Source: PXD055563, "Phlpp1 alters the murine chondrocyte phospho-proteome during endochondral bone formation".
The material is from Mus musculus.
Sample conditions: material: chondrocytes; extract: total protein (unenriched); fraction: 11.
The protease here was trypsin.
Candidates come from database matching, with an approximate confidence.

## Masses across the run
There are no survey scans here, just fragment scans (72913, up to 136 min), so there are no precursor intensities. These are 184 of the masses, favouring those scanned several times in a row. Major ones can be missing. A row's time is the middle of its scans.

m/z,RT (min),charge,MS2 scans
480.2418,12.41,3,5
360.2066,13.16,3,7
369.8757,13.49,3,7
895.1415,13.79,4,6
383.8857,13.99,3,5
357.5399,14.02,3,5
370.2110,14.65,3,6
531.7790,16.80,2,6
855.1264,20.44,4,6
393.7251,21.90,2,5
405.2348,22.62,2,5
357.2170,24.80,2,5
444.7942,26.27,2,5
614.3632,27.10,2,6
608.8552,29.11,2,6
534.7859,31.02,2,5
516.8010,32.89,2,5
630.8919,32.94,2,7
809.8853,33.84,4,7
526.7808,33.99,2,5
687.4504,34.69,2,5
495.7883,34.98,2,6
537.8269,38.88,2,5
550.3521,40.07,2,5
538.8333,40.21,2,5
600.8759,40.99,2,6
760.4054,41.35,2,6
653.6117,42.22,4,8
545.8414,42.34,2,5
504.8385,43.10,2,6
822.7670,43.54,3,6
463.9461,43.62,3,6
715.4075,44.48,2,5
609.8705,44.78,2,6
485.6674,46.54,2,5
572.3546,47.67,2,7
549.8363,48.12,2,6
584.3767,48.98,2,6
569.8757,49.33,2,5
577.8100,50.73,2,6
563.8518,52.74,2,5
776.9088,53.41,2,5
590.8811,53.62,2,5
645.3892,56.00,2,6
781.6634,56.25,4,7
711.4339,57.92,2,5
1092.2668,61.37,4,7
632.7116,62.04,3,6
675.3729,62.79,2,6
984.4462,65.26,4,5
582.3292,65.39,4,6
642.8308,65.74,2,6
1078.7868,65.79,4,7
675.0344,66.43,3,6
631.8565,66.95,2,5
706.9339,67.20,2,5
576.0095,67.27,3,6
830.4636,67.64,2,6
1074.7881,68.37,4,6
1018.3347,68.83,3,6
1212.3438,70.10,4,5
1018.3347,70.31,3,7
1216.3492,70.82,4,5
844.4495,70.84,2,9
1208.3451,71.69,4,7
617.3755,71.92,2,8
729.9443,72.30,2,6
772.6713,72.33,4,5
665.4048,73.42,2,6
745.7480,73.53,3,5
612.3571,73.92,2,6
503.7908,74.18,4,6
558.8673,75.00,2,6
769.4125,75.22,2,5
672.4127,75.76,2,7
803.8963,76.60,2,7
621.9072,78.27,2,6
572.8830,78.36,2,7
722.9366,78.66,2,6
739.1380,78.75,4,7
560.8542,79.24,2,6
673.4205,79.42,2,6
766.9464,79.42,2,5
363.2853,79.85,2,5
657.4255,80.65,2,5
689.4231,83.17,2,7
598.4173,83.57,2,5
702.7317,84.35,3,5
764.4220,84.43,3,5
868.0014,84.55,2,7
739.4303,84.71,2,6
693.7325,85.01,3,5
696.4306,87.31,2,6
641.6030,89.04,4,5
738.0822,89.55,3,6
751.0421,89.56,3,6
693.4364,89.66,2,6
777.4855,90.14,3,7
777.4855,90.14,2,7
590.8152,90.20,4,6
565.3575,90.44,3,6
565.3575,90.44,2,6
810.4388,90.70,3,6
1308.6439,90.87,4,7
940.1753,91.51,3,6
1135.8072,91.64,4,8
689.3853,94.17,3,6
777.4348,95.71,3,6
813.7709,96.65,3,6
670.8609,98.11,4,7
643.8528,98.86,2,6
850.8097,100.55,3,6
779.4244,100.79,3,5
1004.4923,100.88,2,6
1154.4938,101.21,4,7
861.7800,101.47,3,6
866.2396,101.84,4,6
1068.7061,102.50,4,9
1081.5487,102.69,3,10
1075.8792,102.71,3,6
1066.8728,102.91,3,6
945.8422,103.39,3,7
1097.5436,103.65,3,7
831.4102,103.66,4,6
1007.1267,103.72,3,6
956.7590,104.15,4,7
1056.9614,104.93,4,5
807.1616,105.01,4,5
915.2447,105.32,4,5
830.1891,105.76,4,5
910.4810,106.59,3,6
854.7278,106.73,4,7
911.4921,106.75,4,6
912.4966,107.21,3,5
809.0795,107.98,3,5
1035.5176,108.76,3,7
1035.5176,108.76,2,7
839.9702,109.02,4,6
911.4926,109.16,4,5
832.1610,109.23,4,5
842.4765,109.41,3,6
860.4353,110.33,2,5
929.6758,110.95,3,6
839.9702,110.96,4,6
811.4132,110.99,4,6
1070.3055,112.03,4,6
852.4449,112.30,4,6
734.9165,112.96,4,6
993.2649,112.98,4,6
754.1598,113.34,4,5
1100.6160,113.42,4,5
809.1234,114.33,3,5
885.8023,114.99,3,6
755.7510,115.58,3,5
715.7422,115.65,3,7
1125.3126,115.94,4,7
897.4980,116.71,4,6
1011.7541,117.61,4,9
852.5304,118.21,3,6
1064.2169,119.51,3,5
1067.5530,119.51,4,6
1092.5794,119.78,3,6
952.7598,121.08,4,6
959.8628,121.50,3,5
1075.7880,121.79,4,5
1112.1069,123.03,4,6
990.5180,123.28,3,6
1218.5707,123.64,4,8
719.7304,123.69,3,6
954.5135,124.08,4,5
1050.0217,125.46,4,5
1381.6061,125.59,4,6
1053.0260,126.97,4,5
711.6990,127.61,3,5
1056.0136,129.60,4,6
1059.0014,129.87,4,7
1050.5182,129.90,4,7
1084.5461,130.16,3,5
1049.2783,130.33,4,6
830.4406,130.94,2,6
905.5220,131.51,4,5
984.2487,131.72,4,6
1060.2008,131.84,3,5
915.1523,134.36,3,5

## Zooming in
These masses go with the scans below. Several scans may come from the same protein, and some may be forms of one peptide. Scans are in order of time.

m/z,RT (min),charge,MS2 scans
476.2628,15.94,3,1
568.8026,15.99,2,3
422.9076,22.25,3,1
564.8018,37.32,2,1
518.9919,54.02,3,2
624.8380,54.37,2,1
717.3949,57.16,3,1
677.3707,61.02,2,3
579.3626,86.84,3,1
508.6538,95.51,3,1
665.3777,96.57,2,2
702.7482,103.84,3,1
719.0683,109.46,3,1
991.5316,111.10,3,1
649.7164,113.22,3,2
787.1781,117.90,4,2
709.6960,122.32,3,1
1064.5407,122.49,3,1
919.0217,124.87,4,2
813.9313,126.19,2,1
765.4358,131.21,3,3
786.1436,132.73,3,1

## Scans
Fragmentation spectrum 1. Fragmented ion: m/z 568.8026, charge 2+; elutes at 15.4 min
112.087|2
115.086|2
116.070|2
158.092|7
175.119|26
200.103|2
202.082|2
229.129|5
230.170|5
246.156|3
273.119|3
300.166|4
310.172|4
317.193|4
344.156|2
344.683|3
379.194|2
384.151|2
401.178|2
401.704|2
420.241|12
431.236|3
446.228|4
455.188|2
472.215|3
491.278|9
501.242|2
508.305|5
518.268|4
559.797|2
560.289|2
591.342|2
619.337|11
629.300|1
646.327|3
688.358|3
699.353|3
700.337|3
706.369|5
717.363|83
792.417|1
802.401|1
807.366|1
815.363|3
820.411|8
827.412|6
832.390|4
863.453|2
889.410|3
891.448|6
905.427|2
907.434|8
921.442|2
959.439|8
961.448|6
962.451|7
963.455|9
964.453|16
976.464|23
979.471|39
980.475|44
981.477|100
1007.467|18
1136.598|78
Peak assignments:
ion	m/z
y1 +R	175.12
y2 +A	246.16
y3 +A	317.19
y4 +N	431.24
y5 +S	518.27
y6 +Q	646.33
y7 +A	717.36
b1 +(tmtpro)-D	420.24
b2 +A	491.28
b3 +Q	619.34
b4 +S	706.37
b5 +N	820.41
b6 +A	891.45
y1-NH3	158.09
y2-NH3	229.13
y3-NH3	300.17
y5-NH3	501.24
y6-NH3	629.30
y7-H2O	699.35
y7-NH3	700.34
b4-H2O	688.36
b5-H2O	802.40
a3	591.34
a5	792.42
a6	863.45
parent-H2O++	559.80
parent-NH3++	560.29
parent	1136.60
SNA internal	273.12
SNAA internal	344.16
AQSN internal	401.18
imm(R-NH3)	112.09
Plausible peptides:
- (tmtpro)-DAQSNAAR: very high, 99%
Protein: ATP-dependent RNA helicase A (Dhx9, O70133)

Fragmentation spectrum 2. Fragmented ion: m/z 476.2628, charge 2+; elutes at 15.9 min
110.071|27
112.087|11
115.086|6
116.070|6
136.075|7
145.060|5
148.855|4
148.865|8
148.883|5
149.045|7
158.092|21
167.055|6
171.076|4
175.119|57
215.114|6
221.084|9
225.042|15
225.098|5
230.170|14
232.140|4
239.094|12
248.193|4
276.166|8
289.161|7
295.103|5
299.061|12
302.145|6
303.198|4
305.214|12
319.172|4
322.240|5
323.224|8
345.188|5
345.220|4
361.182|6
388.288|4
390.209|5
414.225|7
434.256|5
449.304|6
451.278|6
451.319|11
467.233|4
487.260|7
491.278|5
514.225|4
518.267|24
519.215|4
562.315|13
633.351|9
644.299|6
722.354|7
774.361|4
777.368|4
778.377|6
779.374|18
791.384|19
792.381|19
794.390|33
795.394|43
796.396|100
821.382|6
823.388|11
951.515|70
Peak assignments:
ion	m/z
y1 +R	175.12
y2 +G	232.14
y3 +S	319.17
y4 +A	390.21
y6 +GA	518.27
b1 +(tmtpro)-E	434.26
b2 +G	491.28
b3 +A	562.32
b4 +A	633.35
y1-NH3	158.09
y2-NH3	215.11
y3-NH3	302.15
parent	951.52
imm(R-NH3)	112.09
tag ion	305.21
Plausible peptides:
- (tmtpro)-EGAASGR: very high, 99%
Protein: Phosphoribosylformylglycinamidine synthase (Pfas, Q5SUR0)

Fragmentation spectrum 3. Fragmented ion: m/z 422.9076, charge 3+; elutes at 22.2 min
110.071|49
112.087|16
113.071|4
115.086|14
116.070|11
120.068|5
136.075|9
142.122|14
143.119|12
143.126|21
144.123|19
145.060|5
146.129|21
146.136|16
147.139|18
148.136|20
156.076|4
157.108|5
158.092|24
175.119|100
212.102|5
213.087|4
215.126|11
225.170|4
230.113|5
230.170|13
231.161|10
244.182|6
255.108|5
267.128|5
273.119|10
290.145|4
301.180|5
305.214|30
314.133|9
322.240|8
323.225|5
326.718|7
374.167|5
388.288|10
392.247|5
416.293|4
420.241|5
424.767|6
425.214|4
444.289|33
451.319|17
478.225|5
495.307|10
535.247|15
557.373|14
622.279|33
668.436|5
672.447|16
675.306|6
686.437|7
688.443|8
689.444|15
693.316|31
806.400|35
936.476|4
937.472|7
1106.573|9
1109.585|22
Peak assignments:
ion	m/z
y1 +R	175.12
y2 +D	290.15
y4 +ST	478.23
y5 +G	535.25
y6 +S	622.28
y7 +A	693.32
y8 +L	806.40
b1++ +(tmtpro)-R	231.16
b3++ +LA	323.23
y1-H2O	157.11
y1-NH3	158.09
y2-NH3	273.12
y3-NH3	374.17
y7-H2O	675.31
b2-NH3	557.37
imm(R-NH3)	112.09
tag ion	305.21
Plausible peptides:
- (tmtpro)-RLASGSTDR: very high, 99%
Protein: Ribosome biogenesis protein WDR12 (Wdr12, Q9JJA4)

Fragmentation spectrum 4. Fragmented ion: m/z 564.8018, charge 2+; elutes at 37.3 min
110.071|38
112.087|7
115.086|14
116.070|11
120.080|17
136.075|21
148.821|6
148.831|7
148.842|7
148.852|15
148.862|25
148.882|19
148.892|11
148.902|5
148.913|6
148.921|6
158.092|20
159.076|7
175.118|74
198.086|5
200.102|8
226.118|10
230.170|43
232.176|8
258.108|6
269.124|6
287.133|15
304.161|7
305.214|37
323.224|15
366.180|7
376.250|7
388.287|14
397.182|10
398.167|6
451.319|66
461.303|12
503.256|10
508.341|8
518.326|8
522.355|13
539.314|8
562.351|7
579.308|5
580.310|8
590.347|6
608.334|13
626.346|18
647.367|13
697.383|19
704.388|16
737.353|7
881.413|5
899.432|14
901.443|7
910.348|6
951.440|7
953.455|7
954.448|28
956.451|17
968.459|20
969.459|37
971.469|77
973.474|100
Peak assignments:
ion	m/z
y1 +R	175.12
y2 +E	304.16
y4 +AQ	503.26
y6 +FS	737.35
b2 +(tmtpro)-SF	539.31
b3 +S	626.35
b4 +A	697.38
y1-NH3	158.09
y2-NH3	287.13
b3-H2O	608.33
imm(R-NH3)	112.09
imm(F)	120.08
tag ion	305.21
Plausible peptides:
- (tmtpro)-SFSAQER: very high, 98%
Protein: StAR-related lipid transfer protein 3 (Stard3, Q61542)

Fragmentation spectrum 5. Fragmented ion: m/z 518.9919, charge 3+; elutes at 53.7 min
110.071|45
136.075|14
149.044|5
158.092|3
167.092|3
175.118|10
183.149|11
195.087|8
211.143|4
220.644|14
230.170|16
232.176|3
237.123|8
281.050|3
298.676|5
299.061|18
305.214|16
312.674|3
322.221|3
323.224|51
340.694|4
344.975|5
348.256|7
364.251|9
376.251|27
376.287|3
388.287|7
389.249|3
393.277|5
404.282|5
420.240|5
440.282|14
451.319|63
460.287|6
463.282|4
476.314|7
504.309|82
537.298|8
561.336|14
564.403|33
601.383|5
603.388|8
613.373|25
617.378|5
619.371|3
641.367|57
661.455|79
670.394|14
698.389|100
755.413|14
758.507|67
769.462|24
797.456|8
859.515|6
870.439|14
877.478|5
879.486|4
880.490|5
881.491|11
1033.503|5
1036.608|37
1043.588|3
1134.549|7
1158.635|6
Peak assignments:
ion	m/z
y1 +K(tmtpro)	451.32
y2 +L	564.40
y3 +P	661.46
y4 +P	758.51
b1 +(tmtpro)-A	376.25
b2 +Q	504.31
b3 +H	641.37
b4 +G	698.39
b5 +V	797.46
b3-NH3++	312.67
b4-H2O++	340.69
b6-NH3	877.48
a1	348.26
a2	476.31
a3	613.37
a4	670.39
a5	769.46
HG-CO internal	167.09
PL-CO internal	183.15
HG internal	195.09
PL internal	211.14
imm(H)	110.07
tag ion	305.21
Plausible peptides:
- (tmtpro)-AQHGVPPLK(tmtpro): very high, 99%
Protein: Golgi-associated plant pathogenesis-related protein 1 (Glipr2, Q9CYL5)

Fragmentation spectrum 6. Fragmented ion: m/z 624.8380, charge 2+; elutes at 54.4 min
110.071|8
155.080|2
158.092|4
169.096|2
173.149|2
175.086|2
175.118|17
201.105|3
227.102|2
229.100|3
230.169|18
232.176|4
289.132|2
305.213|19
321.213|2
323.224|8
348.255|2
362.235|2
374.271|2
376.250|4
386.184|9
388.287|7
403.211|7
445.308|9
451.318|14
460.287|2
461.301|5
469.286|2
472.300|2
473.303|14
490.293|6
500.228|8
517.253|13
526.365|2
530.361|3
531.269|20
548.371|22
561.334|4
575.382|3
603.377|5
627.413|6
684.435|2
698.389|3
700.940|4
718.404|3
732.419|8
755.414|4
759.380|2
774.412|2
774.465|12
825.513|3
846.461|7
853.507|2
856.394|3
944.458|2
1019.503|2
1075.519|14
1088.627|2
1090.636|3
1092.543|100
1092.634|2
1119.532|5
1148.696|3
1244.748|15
Peak assignments:
ion	m/z
y1 +R	175.12
y3 +PM	403.21
y4 +N	517.25
y6 +LE	759.38
b1 +(tmtpro)-A	376.25
b2 +N	490.29
b3 +L	603.38
b4 +E	732.42
b5 +N	846.46
y1-NH3	158.09
y2-NH3	289.13
y3-NH3	386.18
y4-NH3	500.23
y7-NH3	856.39
a1	348.26
a3	575.38
tag ion	305.21
Plausible peptides:
- (tmtpro)-ANLENPMR: very high, 99%
Protein: Pyruvate dehydrogenase protein X component, mitochondrial (Pdhx, Q8BKZ9)

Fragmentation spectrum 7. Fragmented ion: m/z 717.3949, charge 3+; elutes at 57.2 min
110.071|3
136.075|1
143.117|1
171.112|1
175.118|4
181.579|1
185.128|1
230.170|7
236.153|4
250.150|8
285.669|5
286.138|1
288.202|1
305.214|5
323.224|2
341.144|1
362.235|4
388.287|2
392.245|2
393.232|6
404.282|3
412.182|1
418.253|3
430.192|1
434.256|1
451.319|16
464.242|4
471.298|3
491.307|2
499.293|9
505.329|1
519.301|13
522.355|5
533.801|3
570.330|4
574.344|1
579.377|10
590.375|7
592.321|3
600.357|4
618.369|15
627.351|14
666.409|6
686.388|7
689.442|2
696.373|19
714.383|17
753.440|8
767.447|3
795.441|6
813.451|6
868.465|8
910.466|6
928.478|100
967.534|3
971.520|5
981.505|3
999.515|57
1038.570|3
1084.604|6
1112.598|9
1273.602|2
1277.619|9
Peak assignments:
ion	m/z
y1 +K(tmtpro)	451.32
y2 +A	522.36
y3 +G	579.38
y4 +S	666.41
y5 +S	753.44
y6 +D	868.47
y7 +V	967.53
y8 +A	1038.57
b1 +(tmtpro)-G	362.24
b2 +H	499.29
b2++	250.15
b3 +A	570.33
b3++	285.67
b4 +G	627.35
b5 +S	714.38
b6 +V	813.45
b7 +D	928.48
b8 +A	999.52
b9 +I	1112.60
b10++ +A	592.32
y2-NH3	505.33
b5-H2O	696.37
b6-H2O	795.44
b7-H2O	910.47
b8-H2O	981.51
a2	471.30
a5	686.39
a8	971.52
a9	1084.60
AV-CO internal	143.12
AV internal	171.11
AI internal	185.13
VDA internal	286.14
imm(H)	110.07
tag ion	305.21
Plausible peptides:
- (tmtpro)-GHAGSVDAIAVDSSGAK(tmtpro): very high, 99%
Protein: Ribosome biogenesis protein WDR12 (Wdr12, Q9JJA4)

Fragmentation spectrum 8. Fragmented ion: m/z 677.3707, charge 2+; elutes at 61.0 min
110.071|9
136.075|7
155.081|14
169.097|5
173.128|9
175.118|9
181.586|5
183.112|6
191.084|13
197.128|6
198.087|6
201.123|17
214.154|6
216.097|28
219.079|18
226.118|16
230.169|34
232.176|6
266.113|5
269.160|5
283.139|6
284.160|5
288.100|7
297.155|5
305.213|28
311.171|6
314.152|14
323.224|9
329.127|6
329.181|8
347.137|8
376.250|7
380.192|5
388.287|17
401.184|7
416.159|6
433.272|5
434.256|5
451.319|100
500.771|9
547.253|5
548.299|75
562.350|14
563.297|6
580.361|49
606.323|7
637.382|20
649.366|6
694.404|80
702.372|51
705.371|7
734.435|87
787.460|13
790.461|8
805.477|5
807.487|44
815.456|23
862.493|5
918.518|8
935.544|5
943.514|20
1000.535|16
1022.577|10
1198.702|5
Peak assignments:
ion	m/z
y1 +K(tmtpro)	451.32
y2 +E	580.36
y3 +N	694.40
y4 +L	807.49
y5 +Q	935.54
y6 +S	1022.58
b2 +LS	201.12
b5 +MSQ	547.25
y2-H2O	562.35
y4-NH3	790.46
y5-NH3	918.52
b2-H2O	183.11
b3-H2O	314.15
b4-H2O	401.18
a2	173.13
SQL-H2O internal	311.17
MSQ-H2O internal	329.13
SQL internal	329.18
MSQ internal	347.14
tag ion	305.21
Plausible peptides:
- LSMSQLNEK(tmtpro): very high, 99%
Protein: ATP-dependent RNA helicase A (Dhx9, O70133)

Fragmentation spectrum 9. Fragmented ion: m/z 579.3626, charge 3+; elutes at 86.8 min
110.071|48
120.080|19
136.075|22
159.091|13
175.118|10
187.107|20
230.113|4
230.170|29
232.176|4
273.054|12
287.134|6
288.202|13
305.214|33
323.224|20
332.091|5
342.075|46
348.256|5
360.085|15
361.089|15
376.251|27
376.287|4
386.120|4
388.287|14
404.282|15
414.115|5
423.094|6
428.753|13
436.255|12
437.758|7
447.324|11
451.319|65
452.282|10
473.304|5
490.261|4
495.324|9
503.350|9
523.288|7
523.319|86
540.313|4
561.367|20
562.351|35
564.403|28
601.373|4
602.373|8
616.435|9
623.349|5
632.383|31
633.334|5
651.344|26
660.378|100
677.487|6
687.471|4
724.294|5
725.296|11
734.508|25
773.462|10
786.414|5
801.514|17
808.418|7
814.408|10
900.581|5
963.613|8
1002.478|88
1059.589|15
Peak assignments:
ion	m/z
y1 +K(tmtpro)	451.32
y2 +L	564.40
y3 +L	677.49
y4 +G	734.51
y6 +TQ	963.61
b1 +(tmtpro)-A	376.25
b2 +F	523.32
b3 +H	660.38
b4 +I	773.46
b5++ +T	437.76
b7 +QG	1059.59
y6-H2O++	473.30
b5-H2O++	428.75
a1	348.26
a2	495.32
a3	632.38
TQ internal	230.11
TQG internal	287.13
imm(H)	110.07
imm(F)	120.08
tag ion	305.21
Plausible peptides:
- (tmtpro)-AFHITQGLLK(tmtpro): very high, 99%
Protein: Phosphoribosylformylglycinamidine synthase (Pfas, Q5SUR0)

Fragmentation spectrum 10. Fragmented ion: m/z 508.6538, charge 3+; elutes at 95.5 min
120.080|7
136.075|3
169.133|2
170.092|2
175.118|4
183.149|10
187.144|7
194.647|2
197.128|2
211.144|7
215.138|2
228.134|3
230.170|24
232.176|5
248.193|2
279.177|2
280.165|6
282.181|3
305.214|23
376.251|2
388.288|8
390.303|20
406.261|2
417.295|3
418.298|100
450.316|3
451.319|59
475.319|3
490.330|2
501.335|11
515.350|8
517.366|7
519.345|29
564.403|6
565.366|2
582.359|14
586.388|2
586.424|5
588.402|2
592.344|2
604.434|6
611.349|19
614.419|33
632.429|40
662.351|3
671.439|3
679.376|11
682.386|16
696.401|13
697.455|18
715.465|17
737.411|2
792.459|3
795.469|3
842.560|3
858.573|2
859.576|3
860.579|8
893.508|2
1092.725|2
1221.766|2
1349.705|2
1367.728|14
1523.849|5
Peak assignments:
ion	m/z
y1 +K(tmtpro)	451.32
y2 +M	582.36
y3 +N	696.40
b1 +(tmtpro)-I	418.30
b2 +P	515.35
b3 +V	614.42
b4 +T	715.47
y3-NH3	679.38
y4-NH3	792.46
y5-NH3	893.51
b4-H2O	697.46
a1	390.30
a3	586.42
PV-CO internal	169.13
TL-CO internal	187.14
PV internal	197.13
TL internal	215.14
LN internal	228.13
tag ion	305.21
Plausible peptides:
- (tmtpro)-IPVTLNMK(tmtpro): high, 95%
Protein: Acyl-protein thioesterase 2 (Lypla2, Q9WTL7)

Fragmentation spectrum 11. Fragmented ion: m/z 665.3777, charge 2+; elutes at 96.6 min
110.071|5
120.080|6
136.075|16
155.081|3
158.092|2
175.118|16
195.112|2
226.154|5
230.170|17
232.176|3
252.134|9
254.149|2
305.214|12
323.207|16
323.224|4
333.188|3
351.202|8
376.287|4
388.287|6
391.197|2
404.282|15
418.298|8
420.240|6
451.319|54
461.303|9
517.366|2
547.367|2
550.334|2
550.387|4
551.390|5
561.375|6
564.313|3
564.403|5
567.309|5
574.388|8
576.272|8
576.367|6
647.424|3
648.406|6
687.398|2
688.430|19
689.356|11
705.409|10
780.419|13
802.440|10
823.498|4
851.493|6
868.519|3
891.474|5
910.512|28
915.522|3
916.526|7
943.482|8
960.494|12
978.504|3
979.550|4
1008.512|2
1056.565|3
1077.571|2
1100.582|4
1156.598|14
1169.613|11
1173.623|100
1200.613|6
Peak assignments:
ion	m/z
y1 +R	175.12
y4 +YLV	550.33
y7 +FVN	910.51
b1 +(tmtpro)-D	420.24
b2 +F	567.31
b4 +VN	780.42
b5 +Y	943.48
b6 +L	1056.57
y1-NH3	158.09
imm(F)	120.08
imm(Y)	136.08
tag ion	305.21
Plausible peptides:
- (tmtpro)-DFVNYLVR: very high, 99%
Protein: ATP-dependent RNA helicase A (Dhx9, O70133)

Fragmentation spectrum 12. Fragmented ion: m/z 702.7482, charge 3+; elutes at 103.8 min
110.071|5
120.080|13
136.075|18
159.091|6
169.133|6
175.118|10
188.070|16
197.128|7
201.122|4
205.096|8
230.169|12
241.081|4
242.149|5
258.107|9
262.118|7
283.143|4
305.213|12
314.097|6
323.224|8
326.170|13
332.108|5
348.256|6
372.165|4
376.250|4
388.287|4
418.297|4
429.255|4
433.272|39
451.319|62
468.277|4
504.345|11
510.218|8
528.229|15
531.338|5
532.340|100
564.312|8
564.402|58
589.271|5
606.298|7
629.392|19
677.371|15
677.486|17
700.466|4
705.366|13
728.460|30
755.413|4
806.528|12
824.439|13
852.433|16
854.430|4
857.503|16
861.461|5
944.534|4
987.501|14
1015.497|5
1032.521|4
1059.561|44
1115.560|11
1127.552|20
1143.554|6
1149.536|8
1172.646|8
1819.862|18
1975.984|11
Peak assignments:
ion	m/z
y1 +K(tmtpro)	451.32
y2 +I	564.40
y3 +I	677.49
y4 +E	806.53
b1 +(tmtpro)-Q	433.27
b2 +V	532.34
b3 +P	629.39
b4 +V	728.46
b5 +E	857.50
b6 +S	944.53
b7 +D	1059.56
b8 +L	1172.65
a2	504.35
a4	700.47
VP-CO internal	169.13
VP internal	197.13
LQ internal	242.15
QE internal	258.11
ESD-H2O internal	314.10
PVE internal	326.17
ESD internal	332.11
PVESD internal	528.23
tag ion	305.21
Plausible peptides:
- (tmtpro)-QVPVESDLQEIIK(tmtpro): very high, 99%
Protein: Serine/threonine-protein kinase 3 (Stk3, Q9JI10) (or a close relative)

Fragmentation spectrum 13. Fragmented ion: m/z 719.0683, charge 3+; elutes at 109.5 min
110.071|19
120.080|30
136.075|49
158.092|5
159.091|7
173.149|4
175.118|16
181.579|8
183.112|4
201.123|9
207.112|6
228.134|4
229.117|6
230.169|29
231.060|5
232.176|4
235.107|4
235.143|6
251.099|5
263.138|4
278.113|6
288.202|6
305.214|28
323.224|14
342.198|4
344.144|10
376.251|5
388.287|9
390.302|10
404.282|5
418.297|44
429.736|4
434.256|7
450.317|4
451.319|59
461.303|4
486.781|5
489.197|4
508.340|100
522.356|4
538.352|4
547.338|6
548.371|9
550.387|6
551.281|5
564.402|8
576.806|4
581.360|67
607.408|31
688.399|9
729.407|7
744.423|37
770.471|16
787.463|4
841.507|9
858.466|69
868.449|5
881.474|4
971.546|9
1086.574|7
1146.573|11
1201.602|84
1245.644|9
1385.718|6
Peak assignments:
ion	m/z
y1 +K(tmtpro)	451.32
y2 +G	508.34
y3 +V	607.41
y4 +Y	770.47
y5 +A	841.51
b1 +(tmtpro)-L	418.30
b2 +Y	581.36
b3 +Y	744.42
b4 +N	858.47
b5 +L	971.55
b6 +D	1086.57
b7 +D	1201.60
b9 +IA	1385.72
a1	390.30
LD-CO internal	201.12
AY-CO internal	207.11
NL internal	228.13
LD internal	229.12
DD internal	231.06
AY internal	235.11
YV-CO internal	235.14
YV internal	263.14
YN internal	278.11
LDD internal	344.14
imm(Y)	136.08
tag ion	305.21
Plausible peptides:
- (tmtpro)-LYYNLDDIAYVGK(tmtpro): very high, 99%
Protein: Lipoamide acyltransferase component of branched-chain alpha-keto acid dehydrogenase complex, mitochondrial (Dbt, P53395)

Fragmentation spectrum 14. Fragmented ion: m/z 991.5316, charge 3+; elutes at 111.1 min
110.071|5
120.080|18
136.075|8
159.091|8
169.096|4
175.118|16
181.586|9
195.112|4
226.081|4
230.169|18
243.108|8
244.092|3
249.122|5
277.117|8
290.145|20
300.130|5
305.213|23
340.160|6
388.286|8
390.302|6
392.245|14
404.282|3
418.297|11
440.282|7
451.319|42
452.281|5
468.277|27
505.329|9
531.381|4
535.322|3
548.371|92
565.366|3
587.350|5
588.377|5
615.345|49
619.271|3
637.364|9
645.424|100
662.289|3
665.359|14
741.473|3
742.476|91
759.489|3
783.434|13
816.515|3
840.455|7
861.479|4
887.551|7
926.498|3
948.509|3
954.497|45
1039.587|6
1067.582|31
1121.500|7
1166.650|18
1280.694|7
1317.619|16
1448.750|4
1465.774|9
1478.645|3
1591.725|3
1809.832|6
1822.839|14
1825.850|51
Peak assignments:
ion	m/z
y1 +K(tmtpro)	451.32
y2 +P	548.37
y3 +P	645.42
y4 +P	742.48
b1 +(tmtpro)-Y	468.28
b2 +F	615.35
b4 +PA	783.43
b5 +G	840.46
b6 +N	954.50
b7 +I	1067.58
b8 +V	1166.65
b9 +N	1280.69
b11 +QG	1465.77
b11-NH3	1448.75
a1	440.28
a2	587.35
a6	926.50
a7	1039.59
PA internal	169.10
PP internal	195.11
EN-H2O internal	226.08
NQ internal	243.11
EN internal	244.09
FE-CO internal	249.12
FE internal	277.12
NQG internal	300.13
PAGN internal	340.16
imm(F)	120.08
imm(Y)	136.08
tag ion	305.21
Plausible peptides:
- (tmtpro)-YFPAGNIVNQGFFEENVPPPK(tmtpro): very high, 99%
Protein: Golgi-associated plant pathogenesis-related protein 1 (Glipr2, Q9CYL5)
Probable co-eluting peptide: (tmtpro)-SLC(cam)PVSWVSAWDDR (2+), giving y1 175.12, y2 290.15, b2 505.33, y5 662.29, b3 665.36, b5 861.48, b6 948.51, y9 1121.50, y11 1317.62

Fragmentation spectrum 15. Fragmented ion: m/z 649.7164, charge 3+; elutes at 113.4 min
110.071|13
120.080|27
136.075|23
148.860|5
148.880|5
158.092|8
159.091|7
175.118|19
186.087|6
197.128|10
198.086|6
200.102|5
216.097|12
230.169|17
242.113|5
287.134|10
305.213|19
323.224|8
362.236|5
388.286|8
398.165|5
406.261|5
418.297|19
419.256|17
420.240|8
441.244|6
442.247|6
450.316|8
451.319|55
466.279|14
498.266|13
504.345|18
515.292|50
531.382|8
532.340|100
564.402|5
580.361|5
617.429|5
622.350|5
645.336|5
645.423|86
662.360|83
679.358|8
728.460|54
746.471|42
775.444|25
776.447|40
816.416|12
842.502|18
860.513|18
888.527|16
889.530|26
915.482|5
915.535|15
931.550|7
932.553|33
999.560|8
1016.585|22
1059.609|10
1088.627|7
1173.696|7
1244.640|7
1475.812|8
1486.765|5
Peak assignments:
ion	m/z
y1 +R	175.12
y5	515.29
y6 +F	662.36
y7 +L	775.44
y8 +L	888.53
y9 +Q	1016.59
b1 +(tmtpro)-G	362.24
b2 +G	419.26
b3 +L	532.34
b4 +L	645.42
b5 +T	746.47
b6 +N	860.51
b7 +A	931.55
b8 +Q	1059.61
y1-NH3	158.09
y4-NH3	441.24
y5-NH3	498.27
y6-NH3	645.34
y9-NH3	999.56
b5-H2O	728.46
b6-H2O	842.50
a3	504.35
a4	617.43
NA internal	186.09
TN-H2O internal	198.09
AQ internal	200.10
TN internal	216.10
GPS internal	242.11
TNA internal	287.13
imm(F)	120.08
tag ion	305.21
Plausible peptides:
- (tmtpro)-GGLLTNAQLLFGPSVR: very high, 99%
Protein: Small ribosomal subunit protein uS2m (Mrps2, Q924T2)

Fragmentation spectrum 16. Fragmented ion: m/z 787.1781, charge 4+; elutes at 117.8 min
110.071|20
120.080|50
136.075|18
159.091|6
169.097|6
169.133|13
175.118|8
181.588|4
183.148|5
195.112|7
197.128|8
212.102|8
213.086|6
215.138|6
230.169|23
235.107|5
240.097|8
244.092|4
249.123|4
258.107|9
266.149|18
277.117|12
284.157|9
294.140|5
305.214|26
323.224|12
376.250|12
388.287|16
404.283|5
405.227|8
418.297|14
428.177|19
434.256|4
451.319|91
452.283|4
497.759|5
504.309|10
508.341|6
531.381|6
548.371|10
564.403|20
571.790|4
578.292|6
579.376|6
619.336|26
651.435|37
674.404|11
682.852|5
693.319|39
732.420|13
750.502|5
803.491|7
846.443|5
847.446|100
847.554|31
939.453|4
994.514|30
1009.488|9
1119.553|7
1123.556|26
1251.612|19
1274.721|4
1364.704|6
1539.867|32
Peak assignments:
ion	m/z
y1 +K(tmtpro)	451.32
y2 +L	564.40
y3 +S	651.44
y4 +V	750.50
y5 +P	847.55
y9	1274.72
y12 +PPA	1539.87
b1 +(tmtpro)-A	376.25
b2 +Q	504.31
b3 +D	619.34
b4 +L	732.42
b5 +D	847.45
b6 +F	994.51
b7 +E	1123.56
b8 +Q	1251.61
b9 +L	1364.70
PA internal	169.10
PV-CO internal	169.13
PP internal	195.11
PV internal	197.13
DP internal	213.09
EQ-H2O internal	240.10
QD internal	244.09
FE-CO internal	249.12
EQ internal	258.11
PPA internal	266.15
FE internal	277.12
PSQD internal	428.18
PPAPSQ internal	578.29
imm(F)	120.08
tag ion	305.21
Plausible peptides:
- (tmtpro)-AQDLDFEQLLEPPAPSQDPVSLK(tmtpro): very high, 99%
Protein: ATPase PAAT (Paat, Q9D2Q3)

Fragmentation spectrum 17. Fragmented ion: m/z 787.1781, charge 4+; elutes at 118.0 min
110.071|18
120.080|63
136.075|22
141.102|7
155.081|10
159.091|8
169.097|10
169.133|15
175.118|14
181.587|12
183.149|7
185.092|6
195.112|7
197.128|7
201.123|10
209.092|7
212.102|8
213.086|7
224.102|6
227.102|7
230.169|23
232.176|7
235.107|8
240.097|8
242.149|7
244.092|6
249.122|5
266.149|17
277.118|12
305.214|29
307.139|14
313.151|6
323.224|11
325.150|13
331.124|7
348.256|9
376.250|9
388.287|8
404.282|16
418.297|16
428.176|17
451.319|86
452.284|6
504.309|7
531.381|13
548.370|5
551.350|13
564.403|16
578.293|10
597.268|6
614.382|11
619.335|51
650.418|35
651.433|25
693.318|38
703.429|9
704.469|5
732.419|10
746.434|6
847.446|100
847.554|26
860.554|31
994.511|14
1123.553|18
Same precursor as scan 16 and at about the same time. Recurring here: that scan's b4, b5, b6, b7, y1, y2, y3 and y5.
Peak assignments:
ion	m/z
y1 +K(tmtpro)	451.32
y2 +L	564.40
y3 +S	651.43
y5 +PV	847.55
b1 +(tmtpro)-A	376.25
b2 +Q	504.31
b3 +D	619.34
b4 +L	732.42
b5 +D	847.45
b6 +F	994.51
b7 +E	1123.55
a1	348.26
PA-CO internal	141.10
PA internal	169.10
PV-CO internal	169.13
PS internal	185.09
PP internal	195.11
PV internal	197.13
SL internal	201.12
EP-H2O internal	209.09
DP internal	213.09
EP internal	227.10
QL internal	242.15
QD internal	244.09
FE-CO internal	249.12
PPA internal	266.15
FE internal	277.12
PSQ internal	313.15
SQD internal	331.12
PSQD internal	428.18
PPAPSQ internal	578.29
imm(F)	120.08
tag ion	305.21
Plausible peptides:
- (tmtpro)-AQDLDFEQLLEPPAPSQDPVSLK(tmtpro): very high, 99%
Protein: ATPase PAAT (Paat, Q9D2Q3)

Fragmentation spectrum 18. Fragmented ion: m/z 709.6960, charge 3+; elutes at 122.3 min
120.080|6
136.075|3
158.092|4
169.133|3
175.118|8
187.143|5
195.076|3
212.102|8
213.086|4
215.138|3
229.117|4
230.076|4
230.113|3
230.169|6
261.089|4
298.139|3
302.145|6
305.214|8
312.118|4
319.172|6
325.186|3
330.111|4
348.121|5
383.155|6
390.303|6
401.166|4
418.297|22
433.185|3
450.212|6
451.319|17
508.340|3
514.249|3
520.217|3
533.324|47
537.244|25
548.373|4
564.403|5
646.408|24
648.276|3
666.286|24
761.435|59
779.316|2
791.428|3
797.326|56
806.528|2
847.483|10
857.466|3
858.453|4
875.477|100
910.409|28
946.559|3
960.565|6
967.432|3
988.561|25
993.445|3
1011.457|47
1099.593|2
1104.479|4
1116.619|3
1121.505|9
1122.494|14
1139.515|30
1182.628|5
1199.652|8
Peak assignments:
ion	m/z
y1 +R	175.12
y3 +GS	319.17
y4 +M	450.21
y5 +S	537.24
y6 +E	666.29
y7 +M	797.33
y8 +I	910.41
y9 +T	1011.46
y10 +Q	1139.52
b1 +(tmtpro)-I	418.30
b2 +D	533.32
b3 +L	646.41
b4 +D	761.44
b5 +N	875.48
b6 +I	988.56
b7 +Q	1116.62
y1-NH3	158.09
y3-NH3	302.15
y4-NH3	433.19
y5-NH3	520.22
y6-H2O	648.28
y7-H2O	779.32
y9-H2O	993.45
y10-H2O	1121.51
y10-NH3	1122.49
b5-H2O	857.47
b5-NH3	858.45
b7-NH3	1099.59
b8-H2O	1199.65
a1	390.30
a5	847.48
a6	960.57
TI-CO internal	187.14
QT-H2O internal	212.10
TI internal	215.14
DL internal	229.12
DN internal	230.08
QT internal	230.11
ME internal	261.09
MES-H2O internal	330.11
MES internal	348.12
tag ion	305.21
Plausible peptides:
- (tmtpro)-IDLDNIQTIMESMGSR: very high, 99%
Protein: ATPase PAAT (Paat, Q9D2Q3)

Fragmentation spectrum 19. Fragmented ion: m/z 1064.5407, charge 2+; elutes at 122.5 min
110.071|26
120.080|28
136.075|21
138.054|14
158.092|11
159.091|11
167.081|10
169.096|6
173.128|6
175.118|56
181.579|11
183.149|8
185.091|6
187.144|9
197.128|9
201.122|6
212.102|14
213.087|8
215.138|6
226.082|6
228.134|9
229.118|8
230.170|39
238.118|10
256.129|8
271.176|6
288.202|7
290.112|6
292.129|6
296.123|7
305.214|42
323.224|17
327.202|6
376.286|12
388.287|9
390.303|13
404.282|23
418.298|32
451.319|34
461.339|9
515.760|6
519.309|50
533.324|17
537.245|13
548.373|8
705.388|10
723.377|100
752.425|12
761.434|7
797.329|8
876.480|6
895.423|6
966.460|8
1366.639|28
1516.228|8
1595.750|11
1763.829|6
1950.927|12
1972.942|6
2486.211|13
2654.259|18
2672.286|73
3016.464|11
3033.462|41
Peak assignments:
ion	m/z
y1 +R	175.12
y5	537.25
y7 +ME	797.33
y12	1366.64
b1 +(tmtpro)-I	418.30
b2 +D	533.32
b4 +LD	761.43
y1-NH3	158.09
a1	390.30
tag ion	305.21
Plausible peptides:
- (tmtpro)-IDLDNIQTIMESMGSR at M+1: moderate, 80%
Protein: ATPase PAAT (Paat, Q9D2Q3), if the peptide is right

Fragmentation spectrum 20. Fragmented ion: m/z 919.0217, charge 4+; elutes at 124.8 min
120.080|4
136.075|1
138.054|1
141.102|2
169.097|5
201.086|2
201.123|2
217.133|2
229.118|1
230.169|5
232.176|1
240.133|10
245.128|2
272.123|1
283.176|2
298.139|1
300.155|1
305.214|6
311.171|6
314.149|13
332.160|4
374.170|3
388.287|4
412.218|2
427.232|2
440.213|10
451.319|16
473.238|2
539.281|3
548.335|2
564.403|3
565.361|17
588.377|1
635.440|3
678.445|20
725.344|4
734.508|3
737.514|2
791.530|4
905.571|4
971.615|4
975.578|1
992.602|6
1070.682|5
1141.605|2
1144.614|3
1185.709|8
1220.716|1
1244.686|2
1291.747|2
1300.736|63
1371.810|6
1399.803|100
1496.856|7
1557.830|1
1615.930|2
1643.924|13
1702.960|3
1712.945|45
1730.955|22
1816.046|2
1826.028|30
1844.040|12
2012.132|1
Peak assignments:
ion	m/z
y1 +K(tmtpro)	451.32
y2 +N	565.36
y3 +I	678.45
y4 +I	791.53
y5 +N	905.57
y6 +S	992.60
y8 +DL	1220.72
y9 +A	1291.75
y21++	1244.69
b1 +(tmtpro)-K(tmtpro)	737.51
b3 +YA	971.62
b4 +V	1070.68
b5 +D	1185.71
b6 +D	1300.74
b7 +V	1399.80
b8 +P	1496.86
b9 +F	1643.92
b10 +S	1730.96
b11 +I	1844.04
b13 +PA	2012.13
y2-NH3	548.34
y6-NH3	975.58
b10-H2O	1712.95
b11-H2O	1826.03
a7	1371.81
a9	1615.93
a10	1702.96
a11	1816.05
PA-CO internal	141.10
PA internal	169.10
AE internal	201.09
SI internal	201.12
PF-CO internal	217.13
EV internal	229.12
PAA internal	240.13
PF internal	245.13
AAE internal	272.12
AEV internal	300.16
PAAA internal	311.17
PFS-H2O internal	314.15
PFS internal	332.16
PAAAE internal	440.21
PAAAEV internal	539.28
imm(F)	120.08
imm(Y)	136.08
tag ion	305.21
Plausible peptides:
- (tmtpro)-K(tmtpro)YAVDDVPFSIPAAAEVADLSNIINK(tmtpro): very high, 99%
Protein: Ribosome biogenesis protein WDR12 (Wdr12, Q9JJA4)

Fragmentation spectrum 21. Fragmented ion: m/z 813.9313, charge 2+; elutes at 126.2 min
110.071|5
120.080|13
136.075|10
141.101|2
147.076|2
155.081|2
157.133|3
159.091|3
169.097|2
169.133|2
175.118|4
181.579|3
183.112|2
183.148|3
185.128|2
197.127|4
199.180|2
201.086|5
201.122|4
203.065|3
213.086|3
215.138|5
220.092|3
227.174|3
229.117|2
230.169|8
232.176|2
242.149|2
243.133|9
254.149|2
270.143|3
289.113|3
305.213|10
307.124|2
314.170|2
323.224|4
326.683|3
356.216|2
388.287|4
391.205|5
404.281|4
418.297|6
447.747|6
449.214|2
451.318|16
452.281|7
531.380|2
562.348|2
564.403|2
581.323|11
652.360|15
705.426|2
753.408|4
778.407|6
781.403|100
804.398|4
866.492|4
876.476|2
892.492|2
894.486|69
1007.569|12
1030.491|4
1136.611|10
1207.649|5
Peak assignments:
ion	m/z
y2 +SN	220.09
y3 +S	307.12
b1 +(tmtpro)-F	452.28
b2 +E	581.32
b3 +A	652.36
b4 +E	781.40
b5 +I	894.49
b6 +L	1007.57
b7 +E	1136.61
b8 +A	1207.65
y2-NH3	203.07
y3-H2O	289.11
b5-H2O	876.48
a4	753.41
a5	866.49
AI-CO internal	157.13
IS-H2O internal	183.11
AI internal	185.13
IL-CO internal	199.18
EA internal	201.09
IS internal	201.12
EI-CO internal	215.14
IL internal	227.17
EI internal	243.13
AEI internal	314.17
EIL internal	356.22
imm(F)	120.08
tag ion	305.21
Plausible peptides:
- (tmtpro)-FEAEILEAISSN: very high, 99%
Protein: ATP-dependent RNA helicase A (Dhx9, O70133)

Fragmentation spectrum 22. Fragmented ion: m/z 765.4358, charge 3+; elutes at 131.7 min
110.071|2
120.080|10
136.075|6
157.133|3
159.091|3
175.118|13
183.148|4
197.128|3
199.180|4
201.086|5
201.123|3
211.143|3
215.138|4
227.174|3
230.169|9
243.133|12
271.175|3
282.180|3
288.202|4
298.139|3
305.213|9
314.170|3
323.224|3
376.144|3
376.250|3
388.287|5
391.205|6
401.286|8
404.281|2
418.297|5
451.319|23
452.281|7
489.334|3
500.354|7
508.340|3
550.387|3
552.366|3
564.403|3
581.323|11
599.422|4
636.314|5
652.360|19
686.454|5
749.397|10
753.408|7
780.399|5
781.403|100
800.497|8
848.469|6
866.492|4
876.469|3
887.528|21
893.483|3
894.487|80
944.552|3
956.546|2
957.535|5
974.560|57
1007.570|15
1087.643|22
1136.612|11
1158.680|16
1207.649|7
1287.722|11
Relative to scan 21, the neutral mass is about 667.44 Da heavier. Shared peaks include that scan's b1, b2, b3, b4, b5, b6, b7 and b8. Shifted by that mass: scan 21's y2 to 887.53 (y8 here), y3 to 974.56 (y9 here).
Peak assignments:
ion	m/z
y1 +R	175.12
y2 +I	288.20
y3 +I	401.29
y4 +V	500.35
y5 +V	599.42
y6 +S	686.45
y7 +N	800.50
y8 +S	887.53
y9 +S	974.56
y10 +I	1087.64
y11 +A	1158.68
y12 +E	1287.72
b1 +(tmtpro)-F	452.28
b2 +E	581.32
b3 +A	652.36
b4 +E	781.40
b5 +I	894.49
b6 +L	1007.57
b7 +E	1136.61
b8 +A	1207.65
y2-NH3	271.18
y9-H2O	956.55
y9-NH3	957.54
b5-H2O	876.47
a4	753.41
a5	866.49
IL-CO internal	199.18
EA internal	201.09
IS internal	201.12
EI-CO internal	215.14
IL internal	227.17
EI internal	243.13
AEI internal	314.17
SSNS internal	376.14
imm(F)	120.08
tag ion	305.21
Plausible peptides:
- (tmtpro)-FEAEILEAISSNSVVIIR: very high, 99%
Protein: ATP-dependent RNA helicase A (Dhx9, O70133)

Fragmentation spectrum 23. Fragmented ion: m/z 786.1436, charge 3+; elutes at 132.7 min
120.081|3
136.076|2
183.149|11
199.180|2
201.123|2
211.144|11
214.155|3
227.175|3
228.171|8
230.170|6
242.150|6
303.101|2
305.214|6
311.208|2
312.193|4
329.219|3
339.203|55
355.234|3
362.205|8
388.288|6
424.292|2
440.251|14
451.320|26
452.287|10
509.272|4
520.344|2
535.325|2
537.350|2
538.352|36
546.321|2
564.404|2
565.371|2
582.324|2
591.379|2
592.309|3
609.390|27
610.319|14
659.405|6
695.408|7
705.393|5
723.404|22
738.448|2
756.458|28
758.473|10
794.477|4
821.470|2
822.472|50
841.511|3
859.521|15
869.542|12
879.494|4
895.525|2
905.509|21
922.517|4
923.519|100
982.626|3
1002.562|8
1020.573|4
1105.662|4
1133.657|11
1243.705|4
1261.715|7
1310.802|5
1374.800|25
Peak assignments:
ion	m/z
y1 +K(tmtpro)	451.32
y2 +S	538.35
y3 +A	609.39
y4 +F	756.46
y5 +L	869.54
y6 +L	982.63
b2 +(tmtpro)-GM(ox)	509.27
b3 +T	610.32
b4 +L	723.40
b5 +V	822.47
b6 +T	923.52
b7 +P	1020.57
b8 +L	1133.66
b9 +Q	1261.72
b10 +L	1374.80
y2-H2O	520.34
y3-H2O	591.38
y4-H2O	738.45
b3-CH4SO	546.32
b3-H2O	592.31
b4-CH4SO	659.41
b4-H2O	705.39
b5-CH4SO	758.47
b6-CH4SO	859.52
b6-H2O	905.51
b7-H2O	1002.56
b9-H2O	1243.71
b10-CH4SO	1310.80
a3	582.32
a4	695.41
a5	794.48
a6	895.53
a8	1105.66
PL-CO internal	183.15
LL-CO internal	199.18
VT internal	201.12
PL internal	211.14
LQ-CO internal	214.16
LL internal	227.18
LQ internal	242.15
TPL internal	312.19
PLQ internal	339.20
LQL internal	355.23
TPLQ internal	440.25
PLQL internal	452.29
PLQLL internal	565.37
imm(F)	120.08
tag ion	305.21
Plausible peptides:
- (tmtpro)-GM(ox)TLVTPLQLLLFASK(tmtpro): very high, 99%
Protein: ATP-dependent RNA helicase A (Dhx9, O70133)

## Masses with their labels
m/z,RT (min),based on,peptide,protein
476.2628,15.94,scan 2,(tmtpro)-EGAASGR,Pfas
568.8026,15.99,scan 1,(tmtpro)-DAQSNAAR,Dhx9
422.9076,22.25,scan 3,(tmtpro)-RLASGSTDR,Wdr12
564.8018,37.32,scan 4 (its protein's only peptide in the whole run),(tmtpro)-SFSAQER,Stard3 (rests on one peptide)
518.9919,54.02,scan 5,(tmtpro)-AQHGVPPLK(tmtpro),Glipr2
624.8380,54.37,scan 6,(tmtpro)-ANLENPMR,Pdhx
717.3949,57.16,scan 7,(tmtpro)-GHAGSVDAIAVDSSGAK(tmtpro),Wdr12
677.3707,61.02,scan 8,LSMSQLNEK(tmtpro),Dhx9
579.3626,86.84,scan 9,(tmtpro)-AFHITQGLLK(tmtpro),Pfas
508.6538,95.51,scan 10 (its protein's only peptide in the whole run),(tmtpro)-IPVTLNMK(tmtpro),Lypla2 (rests on one peptide)
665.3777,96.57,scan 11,(tmtpro)-DFVNYLVR,Dhx9
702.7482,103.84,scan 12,(tmtpro)-QVPVESDLQEIIK(tmtpro),Stk3 (or a close relative)
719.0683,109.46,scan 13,(tmtpro)-LYYNLDDIAYVGK(tmtpro),Dbt
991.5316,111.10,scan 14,(tmtpro)-YFPAGNIVNQGFFEENVPPPK(tmtpro),Glipr2
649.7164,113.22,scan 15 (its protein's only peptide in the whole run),(tmtpro)-GGLLTNAQLLFGPSVR,Mrps2 (rests on one peptide)
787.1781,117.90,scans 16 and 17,(tmtpro)-AQDLDFEQLLEPPAPSQDPVSLK(tmtpro),Paat
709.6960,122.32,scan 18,(tmtpro)-IDLDNIQTIMESMGSR,Paat
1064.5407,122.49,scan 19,(tmtpro)-IDLDNIQTIMESMGSR at M+1 (uncertain),"Paat, if the peptide is right"
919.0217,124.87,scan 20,(tmtpro)-K(tmtpro)YAVDDVPFSIPAAAEVADLSNIINK(tmtpro),Wdr12
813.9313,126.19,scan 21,(tmtpro)-FEAEILEAISSN,Dhx9
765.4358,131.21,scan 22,(tmtpro)-FEAEILEAISSNSVVIIR,Dhx9
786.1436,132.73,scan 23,(tmtpro)-GM(ox)TLVTPLQLLLFASK(tmtpro),Dhx9

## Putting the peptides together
- Scans 1, 8, 11, 21, 22 and 23: 6 peptides of ATP-dependent RNA helicase A (Dhx9, O70133). These scans cover residues 56-71, 395-412, 624-632 and 1060-1075 of its 1380 residues.
- Scans 2 and 9: 2 peptides of Phosphoribosylformylglycinamidine synthase (Pfas, Q5SUR0). These scans cover residues 15-21 and 890-899 of its 1337 residues.
- Scans 3, 7 and 20: 3 peptides of Ribosome biogenesis protein WDR12 (Wdr12, Q9JJA4). These scans cover residues 14-39, 187-203 and 311-319 of its 423 residues.
- Scans 5 and 14: 2 peptides of Golgi-associated plant pathogenesis-related protein 1 (Glipr2, Q9CYL5). These scans cover residues 22-30 and 133-153 of its 154 residues.
- Scans 16, 17 and 18: 2 peptides of ATPase PAAT (Paat, Q9D2Q3). These scans cover residues 40-62 and 184-199 of its 444 residues. Scan 19 may belong here too.